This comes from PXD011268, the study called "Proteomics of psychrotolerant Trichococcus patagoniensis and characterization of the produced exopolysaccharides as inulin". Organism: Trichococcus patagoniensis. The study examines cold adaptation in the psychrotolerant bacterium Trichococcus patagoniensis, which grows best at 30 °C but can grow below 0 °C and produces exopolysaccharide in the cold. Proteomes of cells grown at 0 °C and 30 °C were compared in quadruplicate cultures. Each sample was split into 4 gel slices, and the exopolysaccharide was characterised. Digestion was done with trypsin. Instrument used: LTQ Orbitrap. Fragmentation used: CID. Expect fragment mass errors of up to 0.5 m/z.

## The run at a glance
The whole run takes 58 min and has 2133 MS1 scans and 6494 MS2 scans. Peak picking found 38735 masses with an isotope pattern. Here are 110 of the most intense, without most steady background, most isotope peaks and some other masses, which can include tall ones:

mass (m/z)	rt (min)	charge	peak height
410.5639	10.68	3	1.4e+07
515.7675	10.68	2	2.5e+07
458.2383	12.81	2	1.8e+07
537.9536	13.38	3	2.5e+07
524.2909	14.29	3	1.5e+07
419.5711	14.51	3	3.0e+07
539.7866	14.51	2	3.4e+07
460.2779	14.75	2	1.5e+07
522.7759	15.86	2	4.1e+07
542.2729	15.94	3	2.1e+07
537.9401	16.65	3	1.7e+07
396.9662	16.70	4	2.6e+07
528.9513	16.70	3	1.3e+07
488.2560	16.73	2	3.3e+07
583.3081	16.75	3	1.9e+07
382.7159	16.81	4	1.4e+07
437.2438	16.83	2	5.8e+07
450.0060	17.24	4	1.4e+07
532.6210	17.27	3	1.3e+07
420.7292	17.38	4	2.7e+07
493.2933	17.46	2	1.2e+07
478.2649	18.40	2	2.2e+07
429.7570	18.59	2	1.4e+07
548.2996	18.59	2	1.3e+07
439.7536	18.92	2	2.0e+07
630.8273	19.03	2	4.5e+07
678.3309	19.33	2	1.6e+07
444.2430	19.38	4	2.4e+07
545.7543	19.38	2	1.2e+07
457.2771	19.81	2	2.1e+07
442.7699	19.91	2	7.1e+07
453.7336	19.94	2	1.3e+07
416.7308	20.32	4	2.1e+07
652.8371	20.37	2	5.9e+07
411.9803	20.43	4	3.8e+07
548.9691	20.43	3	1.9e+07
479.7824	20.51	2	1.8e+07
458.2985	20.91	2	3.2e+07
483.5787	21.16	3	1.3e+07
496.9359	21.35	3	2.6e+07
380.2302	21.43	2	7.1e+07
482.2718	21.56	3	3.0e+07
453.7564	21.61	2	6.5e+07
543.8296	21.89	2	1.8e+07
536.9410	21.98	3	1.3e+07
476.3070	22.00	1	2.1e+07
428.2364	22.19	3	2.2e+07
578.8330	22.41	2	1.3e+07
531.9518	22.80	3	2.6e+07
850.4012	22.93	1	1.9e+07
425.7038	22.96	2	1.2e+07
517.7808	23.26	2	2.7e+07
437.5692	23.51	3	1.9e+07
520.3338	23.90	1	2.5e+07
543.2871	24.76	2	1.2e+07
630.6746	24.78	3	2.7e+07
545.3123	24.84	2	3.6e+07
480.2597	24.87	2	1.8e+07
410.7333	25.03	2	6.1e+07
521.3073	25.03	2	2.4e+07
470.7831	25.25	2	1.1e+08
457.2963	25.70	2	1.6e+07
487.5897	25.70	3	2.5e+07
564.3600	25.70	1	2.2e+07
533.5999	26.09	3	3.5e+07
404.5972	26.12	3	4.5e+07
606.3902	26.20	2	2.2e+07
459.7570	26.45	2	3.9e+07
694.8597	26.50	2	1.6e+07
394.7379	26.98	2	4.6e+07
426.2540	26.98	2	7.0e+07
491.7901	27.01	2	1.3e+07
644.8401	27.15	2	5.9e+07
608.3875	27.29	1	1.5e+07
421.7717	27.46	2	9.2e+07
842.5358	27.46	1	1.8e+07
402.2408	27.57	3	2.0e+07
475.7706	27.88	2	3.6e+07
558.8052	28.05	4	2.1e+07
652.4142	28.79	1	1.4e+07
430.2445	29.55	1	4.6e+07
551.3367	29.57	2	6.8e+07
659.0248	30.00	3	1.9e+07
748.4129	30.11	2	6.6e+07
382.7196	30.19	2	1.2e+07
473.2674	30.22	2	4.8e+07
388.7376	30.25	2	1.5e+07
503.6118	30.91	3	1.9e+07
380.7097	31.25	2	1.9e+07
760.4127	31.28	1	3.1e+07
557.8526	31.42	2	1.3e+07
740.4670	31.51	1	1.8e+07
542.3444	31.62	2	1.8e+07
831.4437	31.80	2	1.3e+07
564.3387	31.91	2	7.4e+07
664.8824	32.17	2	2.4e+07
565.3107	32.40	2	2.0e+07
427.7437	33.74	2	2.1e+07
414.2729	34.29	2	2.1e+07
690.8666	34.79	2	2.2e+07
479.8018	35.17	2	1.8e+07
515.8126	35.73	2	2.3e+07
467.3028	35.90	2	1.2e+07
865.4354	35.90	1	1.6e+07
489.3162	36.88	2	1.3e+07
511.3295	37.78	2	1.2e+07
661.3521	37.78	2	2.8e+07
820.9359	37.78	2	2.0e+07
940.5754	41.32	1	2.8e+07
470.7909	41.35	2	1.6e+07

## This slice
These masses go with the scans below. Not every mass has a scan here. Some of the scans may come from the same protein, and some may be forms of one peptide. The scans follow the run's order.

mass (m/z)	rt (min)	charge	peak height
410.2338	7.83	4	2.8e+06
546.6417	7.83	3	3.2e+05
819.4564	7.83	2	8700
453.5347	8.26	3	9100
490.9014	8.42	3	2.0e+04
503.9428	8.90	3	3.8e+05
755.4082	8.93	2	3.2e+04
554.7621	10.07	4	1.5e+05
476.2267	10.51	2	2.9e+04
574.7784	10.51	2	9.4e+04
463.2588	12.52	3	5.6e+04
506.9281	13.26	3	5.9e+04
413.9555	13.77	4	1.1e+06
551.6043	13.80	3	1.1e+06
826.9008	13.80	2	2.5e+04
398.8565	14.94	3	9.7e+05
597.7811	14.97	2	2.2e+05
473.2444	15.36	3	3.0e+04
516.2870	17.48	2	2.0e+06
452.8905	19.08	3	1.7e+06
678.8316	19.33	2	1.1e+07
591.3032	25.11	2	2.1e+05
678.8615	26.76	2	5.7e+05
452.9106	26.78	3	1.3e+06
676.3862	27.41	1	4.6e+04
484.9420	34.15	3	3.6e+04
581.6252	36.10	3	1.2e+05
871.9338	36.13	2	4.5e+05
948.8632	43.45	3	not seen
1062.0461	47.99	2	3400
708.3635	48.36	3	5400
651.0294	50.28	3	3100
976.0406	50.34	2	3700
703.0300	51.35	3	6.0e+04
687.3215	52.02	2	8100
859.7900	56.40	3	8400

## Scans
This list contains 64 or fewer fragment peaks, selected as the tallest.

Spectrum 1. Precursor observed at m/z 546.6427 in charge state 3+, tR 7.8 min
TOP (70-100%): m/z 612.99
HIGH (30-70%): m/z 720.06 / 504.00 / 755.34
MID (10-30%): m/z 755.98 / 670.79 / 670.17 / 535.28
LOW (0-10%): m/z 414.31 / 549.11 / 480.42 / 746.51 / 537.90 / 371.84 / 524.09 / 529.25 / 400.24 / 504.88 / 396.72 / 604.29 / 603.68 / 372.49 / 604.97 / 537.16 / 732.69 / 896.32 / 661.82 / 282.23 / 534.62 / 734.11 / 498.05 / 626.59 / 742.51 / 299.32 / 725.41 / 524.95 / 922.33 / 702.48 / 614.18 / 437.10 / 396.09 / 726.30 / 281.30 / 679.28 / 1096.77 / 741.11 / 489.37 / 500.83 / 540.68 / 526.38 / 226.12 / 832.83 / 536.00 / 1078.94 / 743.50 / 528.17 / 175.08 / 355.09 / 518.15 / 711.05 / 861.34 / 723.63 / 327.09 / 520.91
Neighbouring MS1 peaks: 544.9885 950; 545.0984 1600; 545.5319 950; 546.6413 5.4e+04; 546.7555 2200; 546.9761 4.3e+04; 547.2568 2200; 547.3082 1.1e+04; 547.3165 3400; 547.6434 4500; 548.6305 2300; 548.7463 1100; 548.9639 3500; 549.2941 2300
First choice: KAVDKPAGEVSRPQR [99%]
Annotation:
282.23: b3-NH3
299.32: b3
371.84: y6^2
400.24: y3
414.31: b4
480.42: y13^3
504.00: y14^3
549.11: y10^2
612.99: y11^2
670.79: y12^2
720.06: y13^2
725.41: y6-NH3
732.69: b14^2
742.51: y6
743.50: y6+i
746.51: y14-H2O^2
755.34: y14^2
896.32: b9

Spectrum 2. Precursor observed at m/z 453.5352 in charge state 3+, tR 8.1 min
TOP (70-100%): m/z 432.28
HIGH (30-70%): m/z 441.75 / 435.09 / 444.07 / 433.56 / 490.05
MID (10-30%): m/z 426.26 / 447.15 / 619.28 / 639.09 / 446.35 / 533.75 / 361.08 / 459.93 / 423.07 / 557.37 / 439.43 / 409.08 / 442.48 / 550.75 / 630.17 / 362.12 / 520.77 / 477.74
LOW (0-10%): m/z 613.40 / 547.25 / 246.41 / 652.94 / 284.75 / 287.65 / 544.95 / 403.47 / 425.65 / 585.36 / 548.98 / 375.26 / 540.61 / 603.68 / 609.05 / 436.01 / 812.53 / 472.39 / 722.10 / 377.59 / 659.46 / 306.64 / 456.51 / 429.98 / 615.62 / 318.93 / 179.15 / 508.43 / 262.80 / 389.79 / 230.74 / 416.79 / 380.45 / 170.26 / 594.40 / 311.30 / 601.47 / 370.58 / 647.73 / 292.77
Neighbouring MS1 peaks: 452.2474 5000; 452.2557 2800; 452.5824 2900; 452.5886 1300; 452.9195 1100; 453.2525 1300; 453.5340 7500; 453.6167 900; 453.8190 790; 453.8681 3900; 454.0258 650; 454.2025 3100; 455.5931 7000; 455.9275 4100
First choice: M(+15.99)YKEATEDEAR [99%]
Annotation:
284.75: b4^2
361.08: y6^2
370.58: b6^2
375.26: y3
426.26: b7-H2O^2
435.09: b7^2
490.05: y4
557.37: b9^2
619.28: y5
639.09: b5

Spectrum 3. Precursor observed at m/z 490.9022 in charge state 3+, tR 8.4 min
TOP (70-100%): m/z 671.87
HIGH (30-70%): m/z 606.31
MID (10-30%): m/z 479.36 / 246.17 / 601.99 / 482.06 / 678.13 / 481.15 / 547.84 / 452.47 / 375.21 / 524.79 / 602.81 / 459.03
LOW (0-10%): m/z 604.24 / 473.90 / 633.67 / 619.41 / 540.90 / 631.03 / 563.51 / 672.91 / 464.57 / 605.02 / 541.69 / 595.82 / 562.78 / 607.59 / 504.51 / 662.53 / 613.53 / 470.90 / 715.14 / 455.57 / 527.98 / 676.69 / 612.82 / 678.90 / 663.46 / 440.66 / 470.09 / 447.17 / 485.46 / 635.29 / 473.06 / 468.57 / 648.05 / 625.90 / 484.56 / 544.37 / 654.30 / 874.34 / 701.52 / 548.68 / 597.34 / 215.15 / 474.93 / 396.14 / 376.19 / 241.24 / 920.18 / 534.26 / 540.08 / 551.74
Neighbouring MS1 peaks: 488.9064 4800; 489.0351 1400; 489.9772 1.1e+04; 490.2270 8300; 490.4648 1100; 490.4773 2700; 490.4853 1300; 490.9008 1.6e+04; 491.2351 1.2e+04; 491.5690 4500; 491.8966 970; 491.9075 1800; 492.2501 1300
First choice: KMYKEATEDEAR [99%]
Annotation:
246.17: y2
375.21: y3
396.14: y7^2
524.79: y9^2
604.24: b10-H2O^2
606.31: y10^2
619.41: y5
671.87: y11^2

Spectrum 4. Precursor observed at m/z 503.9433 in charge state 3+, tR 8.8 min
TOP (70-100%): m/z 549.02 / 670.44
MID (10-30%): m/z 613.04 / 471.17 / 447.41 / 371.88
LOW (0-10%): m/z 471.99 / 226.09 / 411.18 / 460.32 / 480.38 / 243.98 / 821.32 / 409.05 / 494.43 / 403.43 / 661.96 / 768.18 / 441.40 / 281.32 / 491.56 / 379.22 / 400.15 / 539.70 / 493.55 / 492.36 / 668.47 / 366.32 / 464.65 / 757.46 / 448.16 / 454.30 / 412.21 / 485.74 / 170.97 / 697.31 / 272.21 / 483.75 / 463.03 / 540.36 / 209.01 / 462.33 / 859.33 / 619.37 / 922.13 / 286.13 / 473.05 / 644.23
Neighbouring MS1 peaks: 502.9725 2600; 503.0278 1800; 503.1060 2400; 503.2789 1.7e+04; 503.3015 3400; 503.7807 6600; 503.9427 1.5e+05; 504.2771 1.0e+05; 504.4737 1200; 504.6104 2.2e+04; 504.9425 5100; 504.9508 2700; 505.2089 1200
Against scan 1, this peptide measures about 128.10 Da lighter. The peaks in common include scan 1's y6^2, y10^2, y11^2, y12^2 and y13^3.
First choice: AVDKPAGEVSRPQR [99%]
Annotation:
371.88: y6^2
409.05: y11^3
447.41: y12^3
480.38: y13^3
549.02: y10^2
613.04: y11^2
670.44: y12^2

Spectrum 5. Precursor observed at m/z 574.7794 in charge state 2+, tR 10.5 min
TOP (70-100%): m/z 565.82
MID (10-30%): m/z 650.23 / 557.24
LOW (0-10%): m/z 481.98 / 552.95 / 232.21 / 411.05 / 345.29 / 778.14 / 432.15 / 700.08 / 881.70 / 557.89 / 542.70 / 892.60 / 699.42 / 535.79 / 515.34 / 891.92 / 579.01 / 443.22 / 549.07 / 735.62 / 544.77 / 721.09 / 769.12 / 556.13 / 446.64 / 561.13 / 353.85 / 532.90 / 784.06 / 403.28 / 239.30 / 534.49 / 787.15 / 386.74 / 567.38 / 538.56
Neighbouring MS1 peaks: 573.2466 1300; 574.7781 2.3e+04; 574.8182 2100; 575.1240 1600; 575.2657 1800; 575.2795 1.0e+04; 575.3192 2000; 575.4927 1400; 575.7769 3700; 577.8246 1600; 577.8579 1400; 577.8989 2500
First choice: QQNGAAM(+15.99)SLGR [99%]
Annotation:
232.21: y2
345.29: y3
411.05: b4-NH3
432.15: y4
481.98: b5-NH3
565.82: precursor-H2O^2
579.01: y5
650.23: y6
700.08: b7-NH3
778.14: y8

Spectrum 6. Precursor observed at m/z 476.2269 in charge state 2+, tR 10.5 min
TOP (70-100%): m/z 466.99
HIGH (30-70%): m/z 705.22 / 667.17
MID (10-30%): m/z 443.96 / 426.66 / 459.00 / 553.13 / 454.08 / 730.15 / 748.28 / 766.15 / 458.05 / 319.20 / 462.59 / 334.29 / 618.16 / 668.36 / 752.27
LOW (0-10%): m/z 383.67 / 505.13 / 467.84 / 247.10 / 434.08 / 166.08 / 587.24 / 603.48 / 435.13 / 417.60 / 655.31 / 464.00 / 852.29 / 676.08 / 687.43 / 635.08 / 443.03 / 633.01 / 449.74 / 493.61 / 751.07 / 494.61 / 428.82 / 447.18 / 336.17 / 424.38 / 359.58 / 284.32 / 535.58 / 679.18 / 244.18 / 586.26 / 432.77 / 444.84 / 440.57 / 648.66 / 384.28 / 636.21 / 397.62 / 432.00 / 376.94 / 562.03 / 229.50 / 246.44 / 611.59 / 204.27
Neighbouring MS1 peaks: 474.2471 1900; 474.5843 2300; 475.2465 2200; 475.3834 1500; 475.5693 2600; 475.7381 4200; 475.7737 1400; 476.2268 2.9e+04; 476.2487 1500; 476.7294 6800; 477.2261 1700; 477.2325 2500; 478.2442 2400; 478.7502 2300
First choice: VM(+15.99)SIADDGK [99%]
Annotation:
204.27: y2
247.10: b2
319.20: y3
334.29: b3
426.66: y8^2
434.08: y4
447.18: b4
466.99: precursor-H2O^2
505.13: y5
618.16: y6
705.22: y7
730.15: b7-H2O
748.28: b7
852.29: y8

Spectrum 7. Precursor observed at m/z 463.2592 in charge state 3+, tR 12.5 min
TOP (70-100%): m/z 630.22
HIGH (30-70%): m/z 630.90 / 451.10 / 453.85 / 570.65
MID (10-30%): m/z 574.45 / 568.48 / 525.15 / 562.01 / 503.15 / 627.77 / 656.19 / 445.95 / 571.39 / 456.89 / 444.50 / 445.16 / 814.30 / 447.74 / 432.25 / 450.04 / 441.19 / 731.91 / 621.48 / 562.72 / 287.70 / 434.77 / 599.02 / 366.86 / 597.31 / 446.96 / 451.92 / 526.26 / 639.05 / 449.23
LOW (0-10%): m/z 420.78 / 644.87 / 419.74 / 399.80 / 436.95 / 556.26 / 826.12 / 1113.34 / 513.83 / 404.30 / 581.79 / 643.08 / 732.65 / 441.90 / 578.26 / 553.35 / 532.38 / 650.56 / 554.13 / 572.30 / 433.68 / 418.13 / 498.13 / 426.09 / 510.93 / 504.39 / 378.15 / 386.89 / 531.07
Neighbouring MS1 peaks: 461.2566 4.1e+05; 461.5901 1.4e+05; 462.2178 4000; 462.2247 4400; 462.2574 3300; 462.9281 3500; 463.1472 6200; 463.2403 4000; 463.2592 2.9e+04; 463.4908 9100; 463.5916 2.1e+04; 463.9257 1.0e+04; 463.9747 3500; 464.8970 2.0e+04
First choice: KPVAEMSAAEVKK [99%]
Annotation:
287.70: y5^2
366.86: y7^2
378.15: b4-H2O
432.25: y8^2
503.15: y4
525.15: b5
526.26: b5+i
532.38: y10^2
556.26: y5-H2O
581.79: y11^2
621.48: b12^2 or y12-H2O^2
630.22: y12^2
656.19: b6
814.30: b8
1113.34: b11

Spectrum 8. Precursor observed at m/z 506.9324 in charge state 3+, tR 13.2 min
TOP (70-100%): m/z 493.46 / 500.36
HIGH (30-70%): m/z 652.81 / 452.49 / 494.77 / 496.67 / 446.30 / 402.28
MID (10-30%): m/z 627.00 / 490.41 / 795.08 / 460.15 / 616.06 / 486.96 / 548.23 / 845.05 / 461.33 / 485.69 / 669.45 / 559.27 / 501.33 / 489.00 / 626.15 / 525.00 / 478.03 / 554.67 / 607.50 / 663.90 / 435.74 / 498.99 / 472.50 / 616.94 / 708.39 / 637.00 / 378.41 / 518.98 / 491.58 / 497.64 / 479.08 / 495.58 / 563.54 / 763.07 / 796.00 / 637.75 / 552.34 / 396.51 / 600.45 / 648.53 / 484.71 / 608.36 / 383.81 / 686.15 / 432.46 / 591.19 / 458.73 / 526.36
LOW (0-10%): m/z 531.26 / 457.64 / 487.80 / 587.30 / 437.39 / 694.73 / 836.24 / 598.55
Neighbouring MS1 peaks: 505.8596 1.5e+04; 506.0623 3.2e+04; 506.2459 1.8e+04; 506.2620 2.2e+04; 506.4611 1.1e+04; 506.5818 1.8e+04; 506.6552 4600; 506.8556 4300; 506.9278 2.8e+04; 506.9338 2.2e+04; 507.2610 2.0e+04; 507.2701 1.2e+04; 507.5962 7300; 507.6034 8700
First choice: LTREQQM(+15.99)DVINR [99%]
Annotation:
402.28: y3
446.30: y7^2
452.49: b7^2
500.36: b4
559.27: b9^2
616.06: b10^2
652.81: y10^2

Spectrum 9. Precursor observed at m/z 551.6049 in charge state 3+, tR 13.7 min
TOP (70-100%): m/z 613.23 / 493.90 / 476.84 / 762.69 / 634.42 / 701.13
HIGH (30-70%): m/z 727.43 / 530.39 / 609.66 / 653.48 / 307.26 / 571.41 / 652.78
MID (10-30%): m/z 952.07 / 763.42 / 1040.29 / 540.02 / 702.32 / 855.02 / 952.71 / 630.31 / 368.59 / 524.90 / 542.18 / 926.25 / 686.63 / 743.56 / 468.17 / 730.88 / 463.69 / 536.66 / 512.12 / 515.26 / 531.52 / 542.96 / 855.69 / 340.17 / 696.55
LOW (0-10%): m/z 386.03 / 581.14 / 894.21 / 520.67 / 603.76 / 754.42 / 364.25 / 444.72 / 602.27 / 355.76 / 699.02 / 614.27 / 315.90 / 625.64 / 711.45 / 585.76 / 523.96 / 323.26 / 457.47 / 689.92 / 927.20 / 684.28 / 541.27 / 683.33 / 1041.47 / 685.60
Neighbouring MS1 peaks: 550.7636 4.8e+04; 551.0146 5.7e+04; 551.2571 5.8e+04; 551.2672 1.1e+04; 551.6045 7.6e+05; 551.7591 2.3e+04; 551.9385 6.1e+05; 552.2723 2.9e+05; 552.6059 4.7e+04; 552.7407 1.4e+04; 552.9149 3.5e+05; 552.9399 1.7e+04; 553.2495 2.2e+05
First choice: KAGEPFAPGANPM(+15.99)HGR [99%]
Annotation:
307.26: y5^2
364.25: y6^2
386.03: b4
463.69: b10^2
476.84: y9^2
520.67: b11^2
585.76: y11^2
613.23: y5
614.27: y5+i
630.31: b6
634.42: y12^2
699.02: y13^2
701.13: b7
702.32: b7+i
711.45: b14^2
727.43: y14^2
730.88: b15-H2O^2
762.69: y15^2
855.02: y8 or b9
926.25: b10
927.20: b10+i
952.07: y9
1040.29: b11
1041.47: b11+i

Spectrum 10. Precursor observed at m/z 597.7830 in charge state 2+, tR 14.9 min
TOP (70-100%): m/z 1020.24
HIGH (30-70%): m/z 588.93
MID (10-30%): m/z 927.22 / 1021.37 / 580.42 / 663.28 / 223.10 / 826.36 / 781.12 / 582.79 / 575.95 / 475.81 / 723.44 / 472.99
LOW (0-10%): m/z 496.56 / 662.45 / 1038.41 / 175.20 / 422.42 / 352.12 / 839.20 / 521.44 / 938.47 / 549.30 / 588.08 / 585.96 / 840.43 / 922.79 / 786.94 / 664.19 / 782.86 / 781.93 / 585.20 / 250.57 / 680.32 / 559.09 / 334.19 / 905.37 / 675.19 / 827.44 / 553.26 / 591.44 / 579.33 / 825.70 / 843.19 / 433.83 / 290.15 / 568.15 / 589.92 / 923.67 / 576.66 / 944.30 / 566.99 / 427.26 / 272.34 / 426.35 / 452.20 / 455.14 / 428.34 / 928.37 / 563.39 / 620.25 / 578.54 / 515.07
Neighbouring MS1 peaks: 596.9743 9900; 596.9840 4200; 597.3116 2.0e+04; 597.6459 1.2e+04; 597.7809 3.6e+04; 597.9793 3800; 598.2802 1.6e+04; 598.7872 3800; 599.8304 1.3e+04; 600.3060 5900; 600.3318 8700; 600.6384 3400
First choice: SYTYAYRDR [99%]
Annotation:
175.20: y1
223.10: a2
290.15: y2
334.19: b3-H2O
352.12: b3
422.42: y6^2
472.99: y7^2
515.07: b4
568.15: b5-H2O
588.93: precursor-H2O^2
662.45: y5-H2O
663.28: y5-NH3
664.19: y5-NH3+i
680.32: y5
826.36: y6-NH3
827.44: y6-NH3+i
905.37: b7
944.30: y7
1020.24: b8
1021.37: b8+i

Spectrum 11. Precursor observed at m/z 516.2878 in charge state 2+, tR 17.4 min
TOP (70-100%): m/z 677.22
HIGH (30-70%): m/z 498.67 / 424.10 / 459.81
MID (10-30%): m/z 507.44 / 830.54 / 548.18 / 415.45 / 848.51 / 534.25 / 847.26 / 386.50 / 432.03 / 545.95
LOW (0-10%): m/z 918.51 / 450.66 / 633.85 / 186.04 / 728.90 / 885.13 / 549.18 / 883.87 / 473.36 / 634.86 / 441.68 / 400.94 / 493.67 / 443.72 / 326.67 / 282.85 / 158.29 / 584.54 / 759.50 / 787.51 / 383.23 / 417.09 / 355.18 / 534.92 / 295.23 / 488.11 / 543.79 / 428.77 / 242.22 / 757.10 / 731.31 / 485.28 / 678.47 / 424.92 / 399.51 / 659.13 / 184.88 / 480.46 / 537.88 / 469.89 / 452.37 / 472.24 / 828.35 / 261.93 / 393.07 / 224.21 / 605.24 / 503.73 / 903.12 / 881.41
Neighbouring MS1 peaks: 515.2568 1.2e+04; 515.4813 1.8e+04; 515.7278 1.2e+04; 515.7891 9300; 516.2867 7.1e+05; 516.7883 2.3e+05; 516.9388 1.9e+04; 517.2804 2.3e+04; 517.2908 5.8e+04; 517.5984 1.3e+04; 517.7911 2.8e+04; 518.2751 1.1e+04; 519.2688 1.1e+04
First choice: LAGIEMNRK [99%]
Annotation:
184.88: b2
355.18: b4
417.09: y3
424.10: y7^2
450.66: y8-H2O^2
459.81: y8^2
507.44: precursor-H2O^2
548.18: y4
659.13: y5-H2O
677.22: y5
847.26: y7
918.51: y8

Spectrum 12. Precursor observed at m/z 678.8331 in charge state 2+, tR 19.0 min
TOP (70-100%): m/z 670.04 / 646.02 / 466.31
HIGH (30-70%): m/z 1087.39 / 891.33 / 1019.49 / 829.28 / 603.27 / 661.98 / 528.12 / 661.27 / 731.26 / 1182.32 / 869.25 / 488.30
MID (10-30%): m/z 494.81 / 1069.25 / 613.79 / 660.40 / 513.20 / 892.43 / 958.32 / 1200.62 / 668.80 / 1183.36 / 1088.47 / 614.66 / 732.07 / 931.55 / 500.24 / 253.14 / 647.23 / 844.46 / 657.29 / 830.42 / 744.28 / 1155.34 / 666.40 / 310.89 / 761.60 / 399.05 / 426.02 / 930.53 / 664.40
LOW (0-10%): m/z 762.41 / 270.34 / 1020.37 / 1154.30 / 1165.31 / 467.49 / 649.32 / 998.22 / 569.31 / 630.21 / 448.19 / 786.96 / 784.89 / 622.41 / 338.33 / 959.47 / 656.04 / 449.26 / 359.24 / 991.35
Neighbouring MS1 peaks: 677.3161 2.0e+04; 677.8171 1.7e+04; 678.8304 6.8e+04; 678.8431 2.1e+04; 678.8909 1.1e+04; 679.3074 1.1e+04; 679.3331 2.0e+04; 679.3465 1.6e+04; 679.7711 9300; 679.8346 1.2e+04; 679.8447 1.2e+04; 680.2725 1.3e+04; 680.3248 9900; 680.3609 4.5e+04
First choice: LREEFSEQYR [99%]
Annotation:
253.14: b2-NH3
399.05: b3
448.19: y3-H2O
466.31: y3
467.49: y3+i
500.24: a4
528.12: b4
622.41: y9^2
657.29: b5-H2O
670.04: precursor-H2O^2
744.28: b6-H2O
829.28: y6
830.42: y6+i
891.33: b7
892.43: b7+i
958.32: y7
959.47: y7+i
991.35: a8
1019.49: b8
1020.37: b8+i
1087.39: y8
1088.47: y8+i
1182.32: b9
1183.36: b9+i

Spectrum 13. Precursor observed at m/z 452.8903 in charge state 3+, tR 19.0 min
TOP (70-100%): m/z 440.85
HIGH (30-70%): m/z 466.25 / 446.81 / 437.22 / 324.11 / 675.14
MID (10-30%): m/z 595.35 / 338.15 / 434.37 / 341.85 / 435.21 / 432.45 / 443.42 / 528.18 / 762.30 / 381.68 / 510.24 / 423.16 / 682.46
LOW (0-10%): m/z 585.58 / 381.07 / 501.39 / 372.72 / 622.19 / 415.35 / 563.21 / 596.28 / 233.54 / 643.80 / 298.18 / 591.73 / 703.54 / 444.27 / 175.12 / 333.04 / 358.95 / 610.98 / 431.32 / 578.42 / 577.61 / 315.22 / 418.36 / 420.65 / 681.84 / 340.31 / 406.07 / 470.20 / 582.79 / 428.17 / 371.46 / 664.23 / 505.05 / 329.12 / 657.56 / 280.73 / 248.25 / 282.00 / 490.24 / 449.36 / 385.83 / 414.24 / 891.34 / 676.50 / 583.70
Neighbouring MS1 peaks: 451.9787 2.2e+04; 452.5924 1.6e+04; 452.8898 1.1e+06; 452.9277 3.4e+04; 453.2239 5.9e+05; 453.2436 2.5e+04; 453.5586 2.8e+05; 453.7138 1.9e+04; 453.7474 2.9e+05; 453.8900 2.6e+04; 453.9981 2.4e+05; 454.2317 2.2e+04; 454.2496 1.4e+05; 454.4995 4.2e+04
Same neutral mass as scan 12, in a different charge state and at about the same time. Recurring here: that scan's b4, b7, y3 and y9^2.
First choice: LREEFSEQYR [99%]
Annotation:
175.12: y1
338.15: y2 or b5^2
341.85: y5^2
372.72: b6-H2O^2
381.68: b6^2
415.35: y6^2 or y9^3
437.22: b7-H2O^2
466.25: y3
501.39: b8-H2O^2
510.24: b8^2 or b4-H2O
528.18: b4
591.73: b9^2
595.35: y4
596.28: y4+i
622.19: y9^2
675.14: b5
682.46: y5
762.30: b6
891.34: b7

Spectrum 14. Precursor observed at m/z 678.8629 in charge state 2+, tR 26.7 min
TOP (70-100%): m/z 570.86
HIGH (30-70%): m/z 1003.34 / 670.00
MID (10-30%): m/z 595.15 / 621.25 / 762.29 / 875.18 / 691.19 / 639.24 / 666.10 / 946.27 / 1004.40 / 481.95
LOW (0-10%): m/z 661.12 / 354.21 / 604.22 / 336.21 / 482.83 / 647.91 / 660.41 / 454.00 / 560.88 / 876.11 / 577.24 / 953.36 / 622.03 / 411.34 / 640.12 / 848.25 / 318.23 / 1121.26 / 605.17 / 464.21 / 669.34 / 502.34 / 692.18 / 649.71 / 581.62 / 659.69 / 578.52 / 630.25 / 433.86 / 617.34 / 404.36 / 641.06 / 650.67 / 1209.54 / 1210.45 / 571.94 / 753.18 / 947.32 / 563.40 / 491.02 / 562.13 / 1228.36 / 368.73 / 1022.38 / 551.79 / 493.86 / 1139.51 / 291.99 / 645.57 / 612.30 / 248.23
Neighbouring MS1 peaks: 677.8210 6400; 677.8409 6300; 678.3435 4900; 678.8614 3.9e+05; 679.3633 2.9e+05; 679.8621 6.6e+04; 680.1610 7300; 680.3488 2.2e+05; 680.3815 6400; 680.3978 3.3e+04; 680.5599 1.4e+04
First choice: DTHGALASLSSVAK [99%]
Annotation:
354.21: b3
454.00: a5
481.95: b5
491.02: y5
570.86: y12^2
595.15: b6
604.22: y6
605.17: y6+i
621.25: y13^2
666.10: b7
670.00: precursor-H2O^2
691.19: y7
692.18: y7+i
753.18: b8
762.29: y8
848.25: b9-H2O
875.18: y9
876.11: y9+i
946.27: y10
947.32: y10+i
953.36: b10
1003.34: y11
1004.40: y11+i
1022.38: b11-H2O
1121.26: b12-H2O
1139.51: b12

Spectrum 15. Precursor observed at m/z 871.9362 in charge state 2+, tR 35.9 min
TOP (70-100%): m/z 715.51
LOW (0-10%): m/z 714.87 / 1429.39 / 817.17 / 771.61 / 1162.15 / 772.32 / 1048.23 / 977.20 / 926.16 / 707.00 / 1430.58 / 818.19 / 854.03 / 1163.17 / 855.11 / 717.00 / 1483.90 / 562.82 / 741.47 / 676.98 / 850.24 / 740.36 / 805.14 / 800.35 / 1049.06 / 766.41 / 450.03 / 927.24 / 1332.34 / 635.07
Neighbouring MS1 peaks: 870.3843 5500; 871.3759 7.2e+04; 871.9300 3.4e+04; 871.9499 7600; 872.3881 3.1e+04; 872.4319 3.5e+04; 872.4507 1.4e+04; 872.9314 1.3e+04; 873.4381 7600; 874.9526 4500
First choice: LSIPGLNAC(+57.02)PNC(+57.02)GELK [99%]
Annotation:
715.51: y13^2
771.61: y14^2
817.17: y7
818.19: y7+i
926.16: b9
927.24: b9+i
977.20: y8
1048.23: y9
1049.06: y9+i
1162.15: y10
1163.17: y10+i
1429.39: y13
1430.58: y13+i

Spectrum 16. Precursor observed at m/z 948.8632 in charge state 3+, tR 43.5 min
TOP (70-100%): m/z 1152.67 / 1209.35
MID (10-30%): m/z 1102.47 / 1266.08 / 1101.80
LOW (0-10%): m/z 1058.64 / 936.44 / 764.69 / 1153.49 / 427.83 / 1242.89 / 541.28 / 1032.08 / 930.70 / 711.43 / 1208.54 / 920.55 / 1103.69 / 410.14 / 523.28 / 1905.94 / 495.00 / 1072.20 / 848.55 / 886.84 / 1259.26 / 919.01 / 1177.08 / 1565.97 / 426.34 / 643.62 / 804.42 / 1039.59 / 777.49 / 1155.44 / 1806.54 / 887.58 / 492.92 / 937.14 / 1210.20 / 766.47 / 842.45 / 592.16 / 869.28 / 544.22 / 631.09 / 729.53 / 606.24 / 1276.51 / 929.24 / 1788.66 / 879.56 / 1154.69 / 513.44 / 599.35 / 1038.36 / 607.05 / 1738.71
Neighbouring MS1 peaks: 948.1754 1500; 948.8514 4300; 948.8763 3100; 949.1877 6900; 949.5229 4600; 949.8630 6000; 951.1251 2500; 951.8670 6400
First choice: EGQIITSPIVGVVYLSPTPDAKPYATK [90%]
Annotation:
410.14: b4-H2O
523.28: b5-H2O
541.28: b5
711.43: b7-H2O
886.84: y25^3
919.01: b18-H2O^2
1058.64: y20^2
1102.47: y21^2
1152.67: y22^2
1209.35: y23^2
1266.08: y24^2
1905.94: y18

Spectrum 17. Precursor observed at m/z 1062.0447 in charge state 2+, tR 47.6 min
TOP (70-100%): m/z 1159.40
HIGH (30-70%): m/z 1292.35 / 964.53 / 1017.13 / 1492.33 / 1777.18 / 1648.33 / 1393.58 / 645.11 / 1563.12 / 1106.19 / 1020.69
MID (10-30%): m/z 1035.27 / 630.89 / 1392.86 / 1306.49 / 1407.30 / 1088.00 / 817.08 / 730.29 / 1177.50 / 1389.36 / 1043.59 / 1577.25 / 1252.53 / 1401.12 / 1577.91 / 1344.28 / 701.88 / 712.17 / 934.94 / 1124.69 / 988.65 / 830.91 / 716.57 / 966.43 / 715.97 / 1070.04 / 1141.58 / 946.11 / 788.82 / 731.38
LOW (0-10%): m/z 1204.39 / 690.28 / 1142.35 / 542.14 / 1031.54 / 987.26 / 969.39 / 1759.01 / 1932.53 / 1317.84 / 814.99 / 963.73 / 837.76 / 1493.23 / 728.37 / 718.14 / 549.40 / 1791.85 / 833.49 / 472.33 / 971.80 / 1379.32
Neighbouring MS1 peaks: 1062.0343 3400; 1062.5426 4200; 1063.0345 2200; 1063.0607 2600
First choice: M(+15.99)LADLAVTDAAAFTAVAEQAK [99%]
Annotation:
542.14: b5-H2O
630.89: b6
645.11: y6
712.17: b7-H2O
715.97: y7
730.29: b7
731.38: b7+i
817.08: y8
946.11: b9
964.53: y9
1017.13: b10
1035.27: y10
1106.19: y11
1159.40: b12
1177.50: y12
1292.35: y13
1306.49: b13
1379.32: a14
1389.36: b14-H2O
1393.58: y14
1407.30: b14
1492.33: y15
1493.23: y15+i
1648.33: b17
1791.85: y18

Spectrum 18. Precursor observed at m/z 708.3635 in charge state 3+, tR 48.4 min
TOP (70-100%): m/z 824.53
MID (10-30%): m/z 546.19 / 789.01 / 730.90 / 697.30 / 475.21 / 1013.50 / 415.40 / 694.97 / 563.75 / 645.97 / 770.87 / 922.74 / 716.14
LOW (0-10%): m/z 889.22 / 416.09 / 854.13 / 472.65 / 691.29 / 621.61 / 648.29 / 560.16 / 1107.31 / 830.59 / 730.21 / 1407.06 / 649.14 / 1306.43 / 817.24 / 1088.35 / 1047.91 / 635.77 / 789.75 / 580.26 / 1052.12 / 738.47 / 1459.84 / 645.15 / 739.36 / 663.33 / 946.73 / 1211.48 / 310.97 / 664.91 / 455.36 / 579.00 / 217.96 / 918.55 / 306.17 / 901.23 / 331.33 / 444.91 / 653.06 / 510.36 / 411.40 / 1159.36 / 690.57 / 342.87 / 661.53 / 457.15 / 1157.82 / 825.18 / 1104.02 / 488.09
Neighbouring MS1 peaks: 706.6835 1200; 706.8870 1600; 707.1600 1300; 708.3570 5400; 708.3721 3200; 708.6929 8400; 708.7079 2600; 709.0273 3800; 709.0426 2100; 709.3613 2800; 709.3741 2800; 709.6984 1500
Same neutral mass as scan 17, in a different charge state. Recurring here: scan 17's b7, b13, y7 and y8.
First choice: M(+15.99)LADLAVTDAAAFTAVAEQAK [99%]
Annotation:
217.96: y2
416.09: b8^2
475.21: y4
546.19: y5
560.16: b5
697.30: y14^2
716.14: y7
730.21: b7
730.90: b15-H2O^2
817.24: y8
824.53: b17^2
889.22: b18^2
1088.35: b11
1306.43: b13

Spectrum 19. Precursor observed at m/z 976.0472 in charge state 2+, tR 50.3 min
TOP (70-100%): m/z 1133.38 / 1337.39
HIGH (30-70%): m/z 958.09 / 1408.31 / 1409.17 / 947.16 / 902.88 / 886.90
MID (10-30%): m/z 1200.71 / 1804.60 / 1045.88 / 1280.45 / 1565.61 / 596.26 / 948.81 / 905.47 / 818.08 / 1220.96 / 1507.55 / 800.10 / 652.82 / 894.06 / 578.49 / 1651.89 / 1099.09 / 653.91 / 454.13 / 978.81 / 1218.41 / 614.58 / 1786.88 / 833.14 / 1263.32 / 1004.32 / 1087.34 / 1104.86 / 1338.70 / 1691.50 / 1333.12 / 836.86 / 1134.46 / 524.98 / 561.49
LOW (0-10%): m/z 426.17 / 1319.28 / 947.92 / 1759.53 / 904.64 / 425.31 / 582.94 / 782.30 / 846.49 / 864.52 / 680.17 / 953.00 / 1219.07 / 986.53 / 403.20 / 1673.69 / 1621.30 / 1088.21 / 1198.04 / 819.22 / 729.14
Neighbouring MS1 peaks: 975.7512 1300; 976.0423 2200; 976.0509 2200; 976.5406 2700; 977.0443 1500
First choice: TLATGVAGFSVTIDSLSAIK [99%]
Annotation:
524.98: b6-H2O
800.10: b9-H2O
818.08: b9
819.22: b9+i
833.14: y17^2
947.16: y9
1004.32: b11
1087.34: b12-H2O
1088.21: b12-H2O+i
1133.38: y11
1134.46: y11+i
1218.41: b13
1263.32: y12-NH3
1280.45: y12
1337.39: y13
1408.31: y14
1409.17: y14+i
1507.55: y15
1673.69: b18-H2O
1691.50: b18
1804.60: b19

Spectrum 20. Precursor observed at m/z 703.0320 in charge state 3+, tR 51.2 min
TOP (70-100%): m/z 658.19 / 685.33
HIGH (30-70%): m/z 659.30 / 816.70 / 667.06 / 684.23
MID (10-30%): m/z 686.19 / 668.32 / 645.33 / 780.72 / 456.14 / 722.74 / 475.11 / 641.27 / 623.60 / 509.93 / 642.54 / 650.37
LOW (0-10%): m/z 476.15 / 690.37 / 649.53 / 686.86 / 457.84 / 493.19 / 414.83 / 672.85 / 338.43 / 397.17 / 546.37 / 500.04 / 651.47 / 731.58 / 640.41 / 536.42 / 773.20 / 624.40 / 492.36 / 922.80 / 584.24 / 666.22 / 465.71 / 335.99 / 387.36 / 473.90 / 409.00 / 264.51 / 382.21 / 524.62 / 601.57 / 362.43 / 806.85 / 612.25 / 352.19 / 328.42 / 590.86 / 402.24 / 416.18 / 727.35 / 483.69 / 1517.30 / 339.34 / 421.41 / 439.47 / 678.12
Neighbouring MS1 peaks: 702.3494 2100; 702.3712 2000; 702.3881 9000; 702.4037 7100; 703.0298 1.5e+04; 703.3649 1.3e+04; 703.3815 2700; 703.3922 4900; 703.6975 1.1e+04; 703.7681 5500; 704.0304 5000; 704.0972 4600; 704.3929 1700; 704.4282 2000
Compared with scan 18, the neutral mass is about 15.99 Da lighter. The peaks in common include scan 18's y4 and y5. Shifted by that mass, divided by the ion's charge: that scan's b17^2 to 816.70.
First choice: MLADLAVTDAAAFTAVAEQAK [60%] or anything else [40%]
Annotation:
475.11: y4
492.36: b10-H2O^2
546.37: y5
645.33: y6
722.74: b15-H2O^2
816.70: b17^2

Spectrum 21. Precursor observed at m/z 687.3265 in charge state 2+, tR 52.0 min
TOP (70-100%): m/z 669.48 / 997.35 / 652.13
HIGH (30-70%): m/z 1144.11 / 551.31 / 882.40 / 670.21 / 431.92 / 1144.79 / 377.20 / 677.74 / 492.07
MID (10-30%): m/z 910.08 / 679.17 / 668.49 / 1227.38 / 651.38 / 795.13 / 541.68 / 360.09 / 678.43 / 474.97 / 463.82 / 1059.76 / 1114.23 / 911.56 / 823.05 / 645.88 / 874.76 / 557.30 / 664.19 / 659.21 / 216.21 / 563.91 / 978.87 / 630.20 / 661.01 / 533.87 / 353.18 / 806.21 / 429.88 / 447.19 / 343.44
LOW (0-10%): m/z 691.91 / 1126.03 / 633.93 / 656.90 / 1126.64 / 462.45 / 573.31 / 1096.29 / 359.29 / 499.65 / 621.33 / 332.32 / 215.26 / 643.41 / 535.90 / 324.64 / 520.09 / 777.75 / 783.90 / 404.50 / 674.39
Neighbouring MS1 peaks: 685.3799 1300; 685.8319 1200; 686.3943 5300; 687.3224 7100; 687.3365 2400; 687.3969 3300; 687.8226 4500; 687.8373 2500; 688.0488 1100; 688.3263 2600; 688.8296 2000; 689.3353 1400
First choice: NDFDSLMSGFLK [99%]
Annotation:
360.09: b3-NH3
377.20: b3
447.19: y4-NH3
474.97: b4-NH3
492.07: b4
551.31: y5
630.20: y11^2
664.19: y6-H2O or a6
674.39: b6-H2O
678.43: precursor-H2O^2
795.13: y7 or a7
806.21: b7-NH3
823.05: b7
882.40: y8
910.08: b8
997.35: y9
1096.29: b10-H2O
1114.23: b10
1144.11: y10
1227.38: b11

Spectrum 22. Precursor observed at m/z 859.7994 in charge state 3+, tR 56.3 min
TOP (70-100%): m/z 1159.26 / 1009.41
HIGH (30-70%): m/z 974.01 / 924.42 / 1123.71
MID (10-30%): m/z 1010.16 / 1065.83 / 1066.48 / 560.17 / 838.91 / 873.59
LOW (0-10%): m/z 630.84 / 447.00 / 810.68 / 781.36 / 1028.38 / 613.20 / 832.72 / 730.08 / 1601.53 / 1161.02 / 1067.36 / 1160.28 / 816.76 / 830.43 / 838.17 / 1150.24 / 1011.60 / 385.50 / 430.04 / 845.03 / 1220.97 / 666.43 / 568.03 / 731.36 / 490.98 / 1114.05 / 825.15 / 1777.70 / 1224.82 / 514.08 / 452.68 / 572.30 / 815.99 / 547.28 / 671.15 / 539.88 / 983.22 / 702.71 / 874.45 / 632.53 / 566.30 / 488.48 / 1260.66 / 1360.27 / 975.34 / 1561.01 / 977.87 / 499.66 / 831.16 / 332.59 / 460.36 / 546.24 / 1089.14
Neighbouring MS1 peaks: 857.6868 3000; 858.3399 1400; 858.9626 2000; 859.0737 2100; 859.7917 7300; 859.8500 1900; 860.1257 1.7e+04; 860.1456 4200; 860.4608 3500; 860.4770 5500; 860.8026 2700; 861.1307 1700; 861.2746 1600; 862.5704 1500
Relative to scan 18, the neutral mass is about 454.31 Da heavier. Shared peaks include that scan's b5 and b7. Moved by the same mass, divided by the ion's charge: that scan's y14^2 to 924.42 (y19^2 here).
First choice: M(+15.99)LADLAVTDAAAFTAVAEQAKAALAK [90%]
Annotation:
447.00: b4
560.17: b5
630.84: b6
730.08: b7
781.36: y16^2
810.68: y25^3
831.16: b8
873.59: y18^2
924.42: y19^2
974.01: y20^2
983.22: y10-NH3
1009.41: y21^2
1065.83: y22^2
1123.71: y23^2 or b23^2
1159.26: b12 or y24^2
1777.70: b18

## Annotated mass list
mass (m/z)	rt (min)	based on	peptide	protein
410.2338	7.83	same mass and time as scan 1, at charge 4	KAVDKPAGEVSRPQR	S1 RNA binding domain protein (A0A2T5IPA4)
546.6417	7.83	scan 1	KAVDKPAGEVSRPQR	S1 RNA binding domain protein (A0A2T5IPA4)
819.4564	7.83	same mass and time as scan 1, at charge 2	KAVDKPAGEVSRPQR	S1 RNA binding domain protein (A0A2T5IPA4)
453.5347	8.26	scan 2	M(+15.99)YKEATEDEAR	AP2 domain-containing protein (A0A2T5IHI1)
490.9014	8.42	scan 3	KMYKEATEDEAR	AP2 domain-containing protein (A0A2T5IHI1)
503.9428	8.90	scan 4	AVDKPAGEVSRPQR	S1 RNA binding domain protein (A0A2T5IPA4)
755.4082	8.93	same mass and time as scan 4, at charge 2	AVDKPAGEVSRPQR	S1 RNA binding domain protein (A0A2T5IPA4)
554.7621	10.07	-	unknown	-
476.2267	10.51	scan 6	VM(+15.99)SIADDGK	S1 RNA binding domain protein (A0A2T5IPA4)
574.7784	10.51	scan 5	QQNGAAM(+15.99)SLGR	Formate acetyltransferase (A0A2T5IKY9)
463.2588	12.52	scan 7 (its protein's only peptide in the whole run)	KPVAEMSAAEVKK	rnpA (rests on one peptide)
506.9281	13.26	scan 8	LTREQQM(+15.99)DVINR	Formate acetyltransferase (A0A2T5IKY9)
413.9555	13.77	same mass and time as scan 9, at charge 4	KAGEPFAPGANPM(+15.99)HGR	Formate acetyltransferase (A0A2T5IKY9)
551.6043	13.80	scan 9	KAGEPFAPGANPM(+15.99)HGR	Formate acetyltransferase (A0A2T5IKY9)
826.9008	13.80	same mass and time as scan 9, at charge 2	KAGEPFAPGANPM(+15.99)HGR	Formate acetyltransferase (A0A2T5IKY9)
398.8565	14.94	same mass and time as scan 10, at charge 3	SYTYAYRDR	rplT
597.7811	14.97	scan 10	SYTYAYRDR	rplT
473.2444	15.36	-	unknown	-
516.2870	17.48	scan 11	LAGIEMNRK	rplT
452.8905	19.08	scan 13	LREEFSEQYR	Formate acetyltransferase (A0A2T5IKY9)
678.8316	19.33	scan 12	LREEFSEQYR	Formate acetyltransferase (A0A2T5IKY9)
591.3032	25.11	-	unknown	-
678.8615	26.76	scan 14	DTHGALASLSSVAK	Formate acetyltransferase (A0A2T5IKY9)
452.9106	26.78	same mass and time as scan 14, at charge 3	DTHGALASLSSVAK	Formate acetyltransferase (A0A2T5IKY9)
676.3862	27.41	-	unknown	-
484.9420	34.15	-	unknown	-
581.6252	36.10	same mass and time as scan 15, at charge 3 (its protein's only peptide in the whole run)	LSIPGLNAC(+57.02)PNC(+57.02)GELK	rpmF (rests on one peptide)
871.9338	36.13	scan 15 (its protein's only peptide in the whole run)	LSIPGLNAC(+57.02)PNC(+57.02)GELK	rpmF (rests on one peptide)
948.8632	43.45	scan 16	EGQIITSPIVGVVYLSPTPDAKPYATK	Biotin carboxyl carrier protein of acetyl-CoA carboxylase (A0A2T5IKE8)
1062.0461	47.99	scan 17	M(+15.99)LADLAVTDAAAFTAVAEQAK	rplT
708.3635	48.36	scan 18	M(+15.99)LADLAVTDAAAFTAVAEQAK	rplT
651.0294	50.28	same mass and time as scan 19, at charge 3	TLATGVAGFSVTIDSLSAIK	Formate acetyltransferase (A0A2T5IKY9)
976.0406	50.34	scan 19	TLATGVAGFSVTIDSLSAIK	Formate acetyltransferase (A0A2T5IKY9)
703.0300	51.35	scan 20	MLADLAVTDAAAFTAVAEQAK (uncertain)	rplT, if the peptide is right
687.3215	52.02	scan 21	NDFDSLMSGFLK	S1 RNA binding domain protein (A0A2T5IPA4)
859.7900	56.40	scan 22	M(+15.99)LADLAVTDAAAFTAVAEQAKAALAK	rplT

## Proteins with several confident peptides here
- Scans 1, 4, 6 and 21: 4 peptides of S1 RNA binding domain protein (C8U37_10341, A0A2T5IPA4). These scans cover residues 60-68, 75-89 and 123-134 of its 159 residues.
- Scans 2 and 3: 2 peptides of AP2 domain-containing protein (C8U37_11430, A0A2T5IHI1). These scans cover residues 52-63 of its 70 residues.
- Scans 5, 8, 9, 12, 13, 14 and 19: 6 peptides of Formate acetyltransferase (C8U37_10827, A0A2T5IKY9). These scans cover residues 208-217, 257-267, 509-528, 612-641 and 725-736 of its 742 residues.
- Scans 10, 11, 17, 18 and 22: 4 peptides of Large ribosomal subunit protein bL20 (rplT, A0A2T5IQY7). These scans cover residues 42-50 and 85-119 of its 119 residues. Scan 20 may belong here too.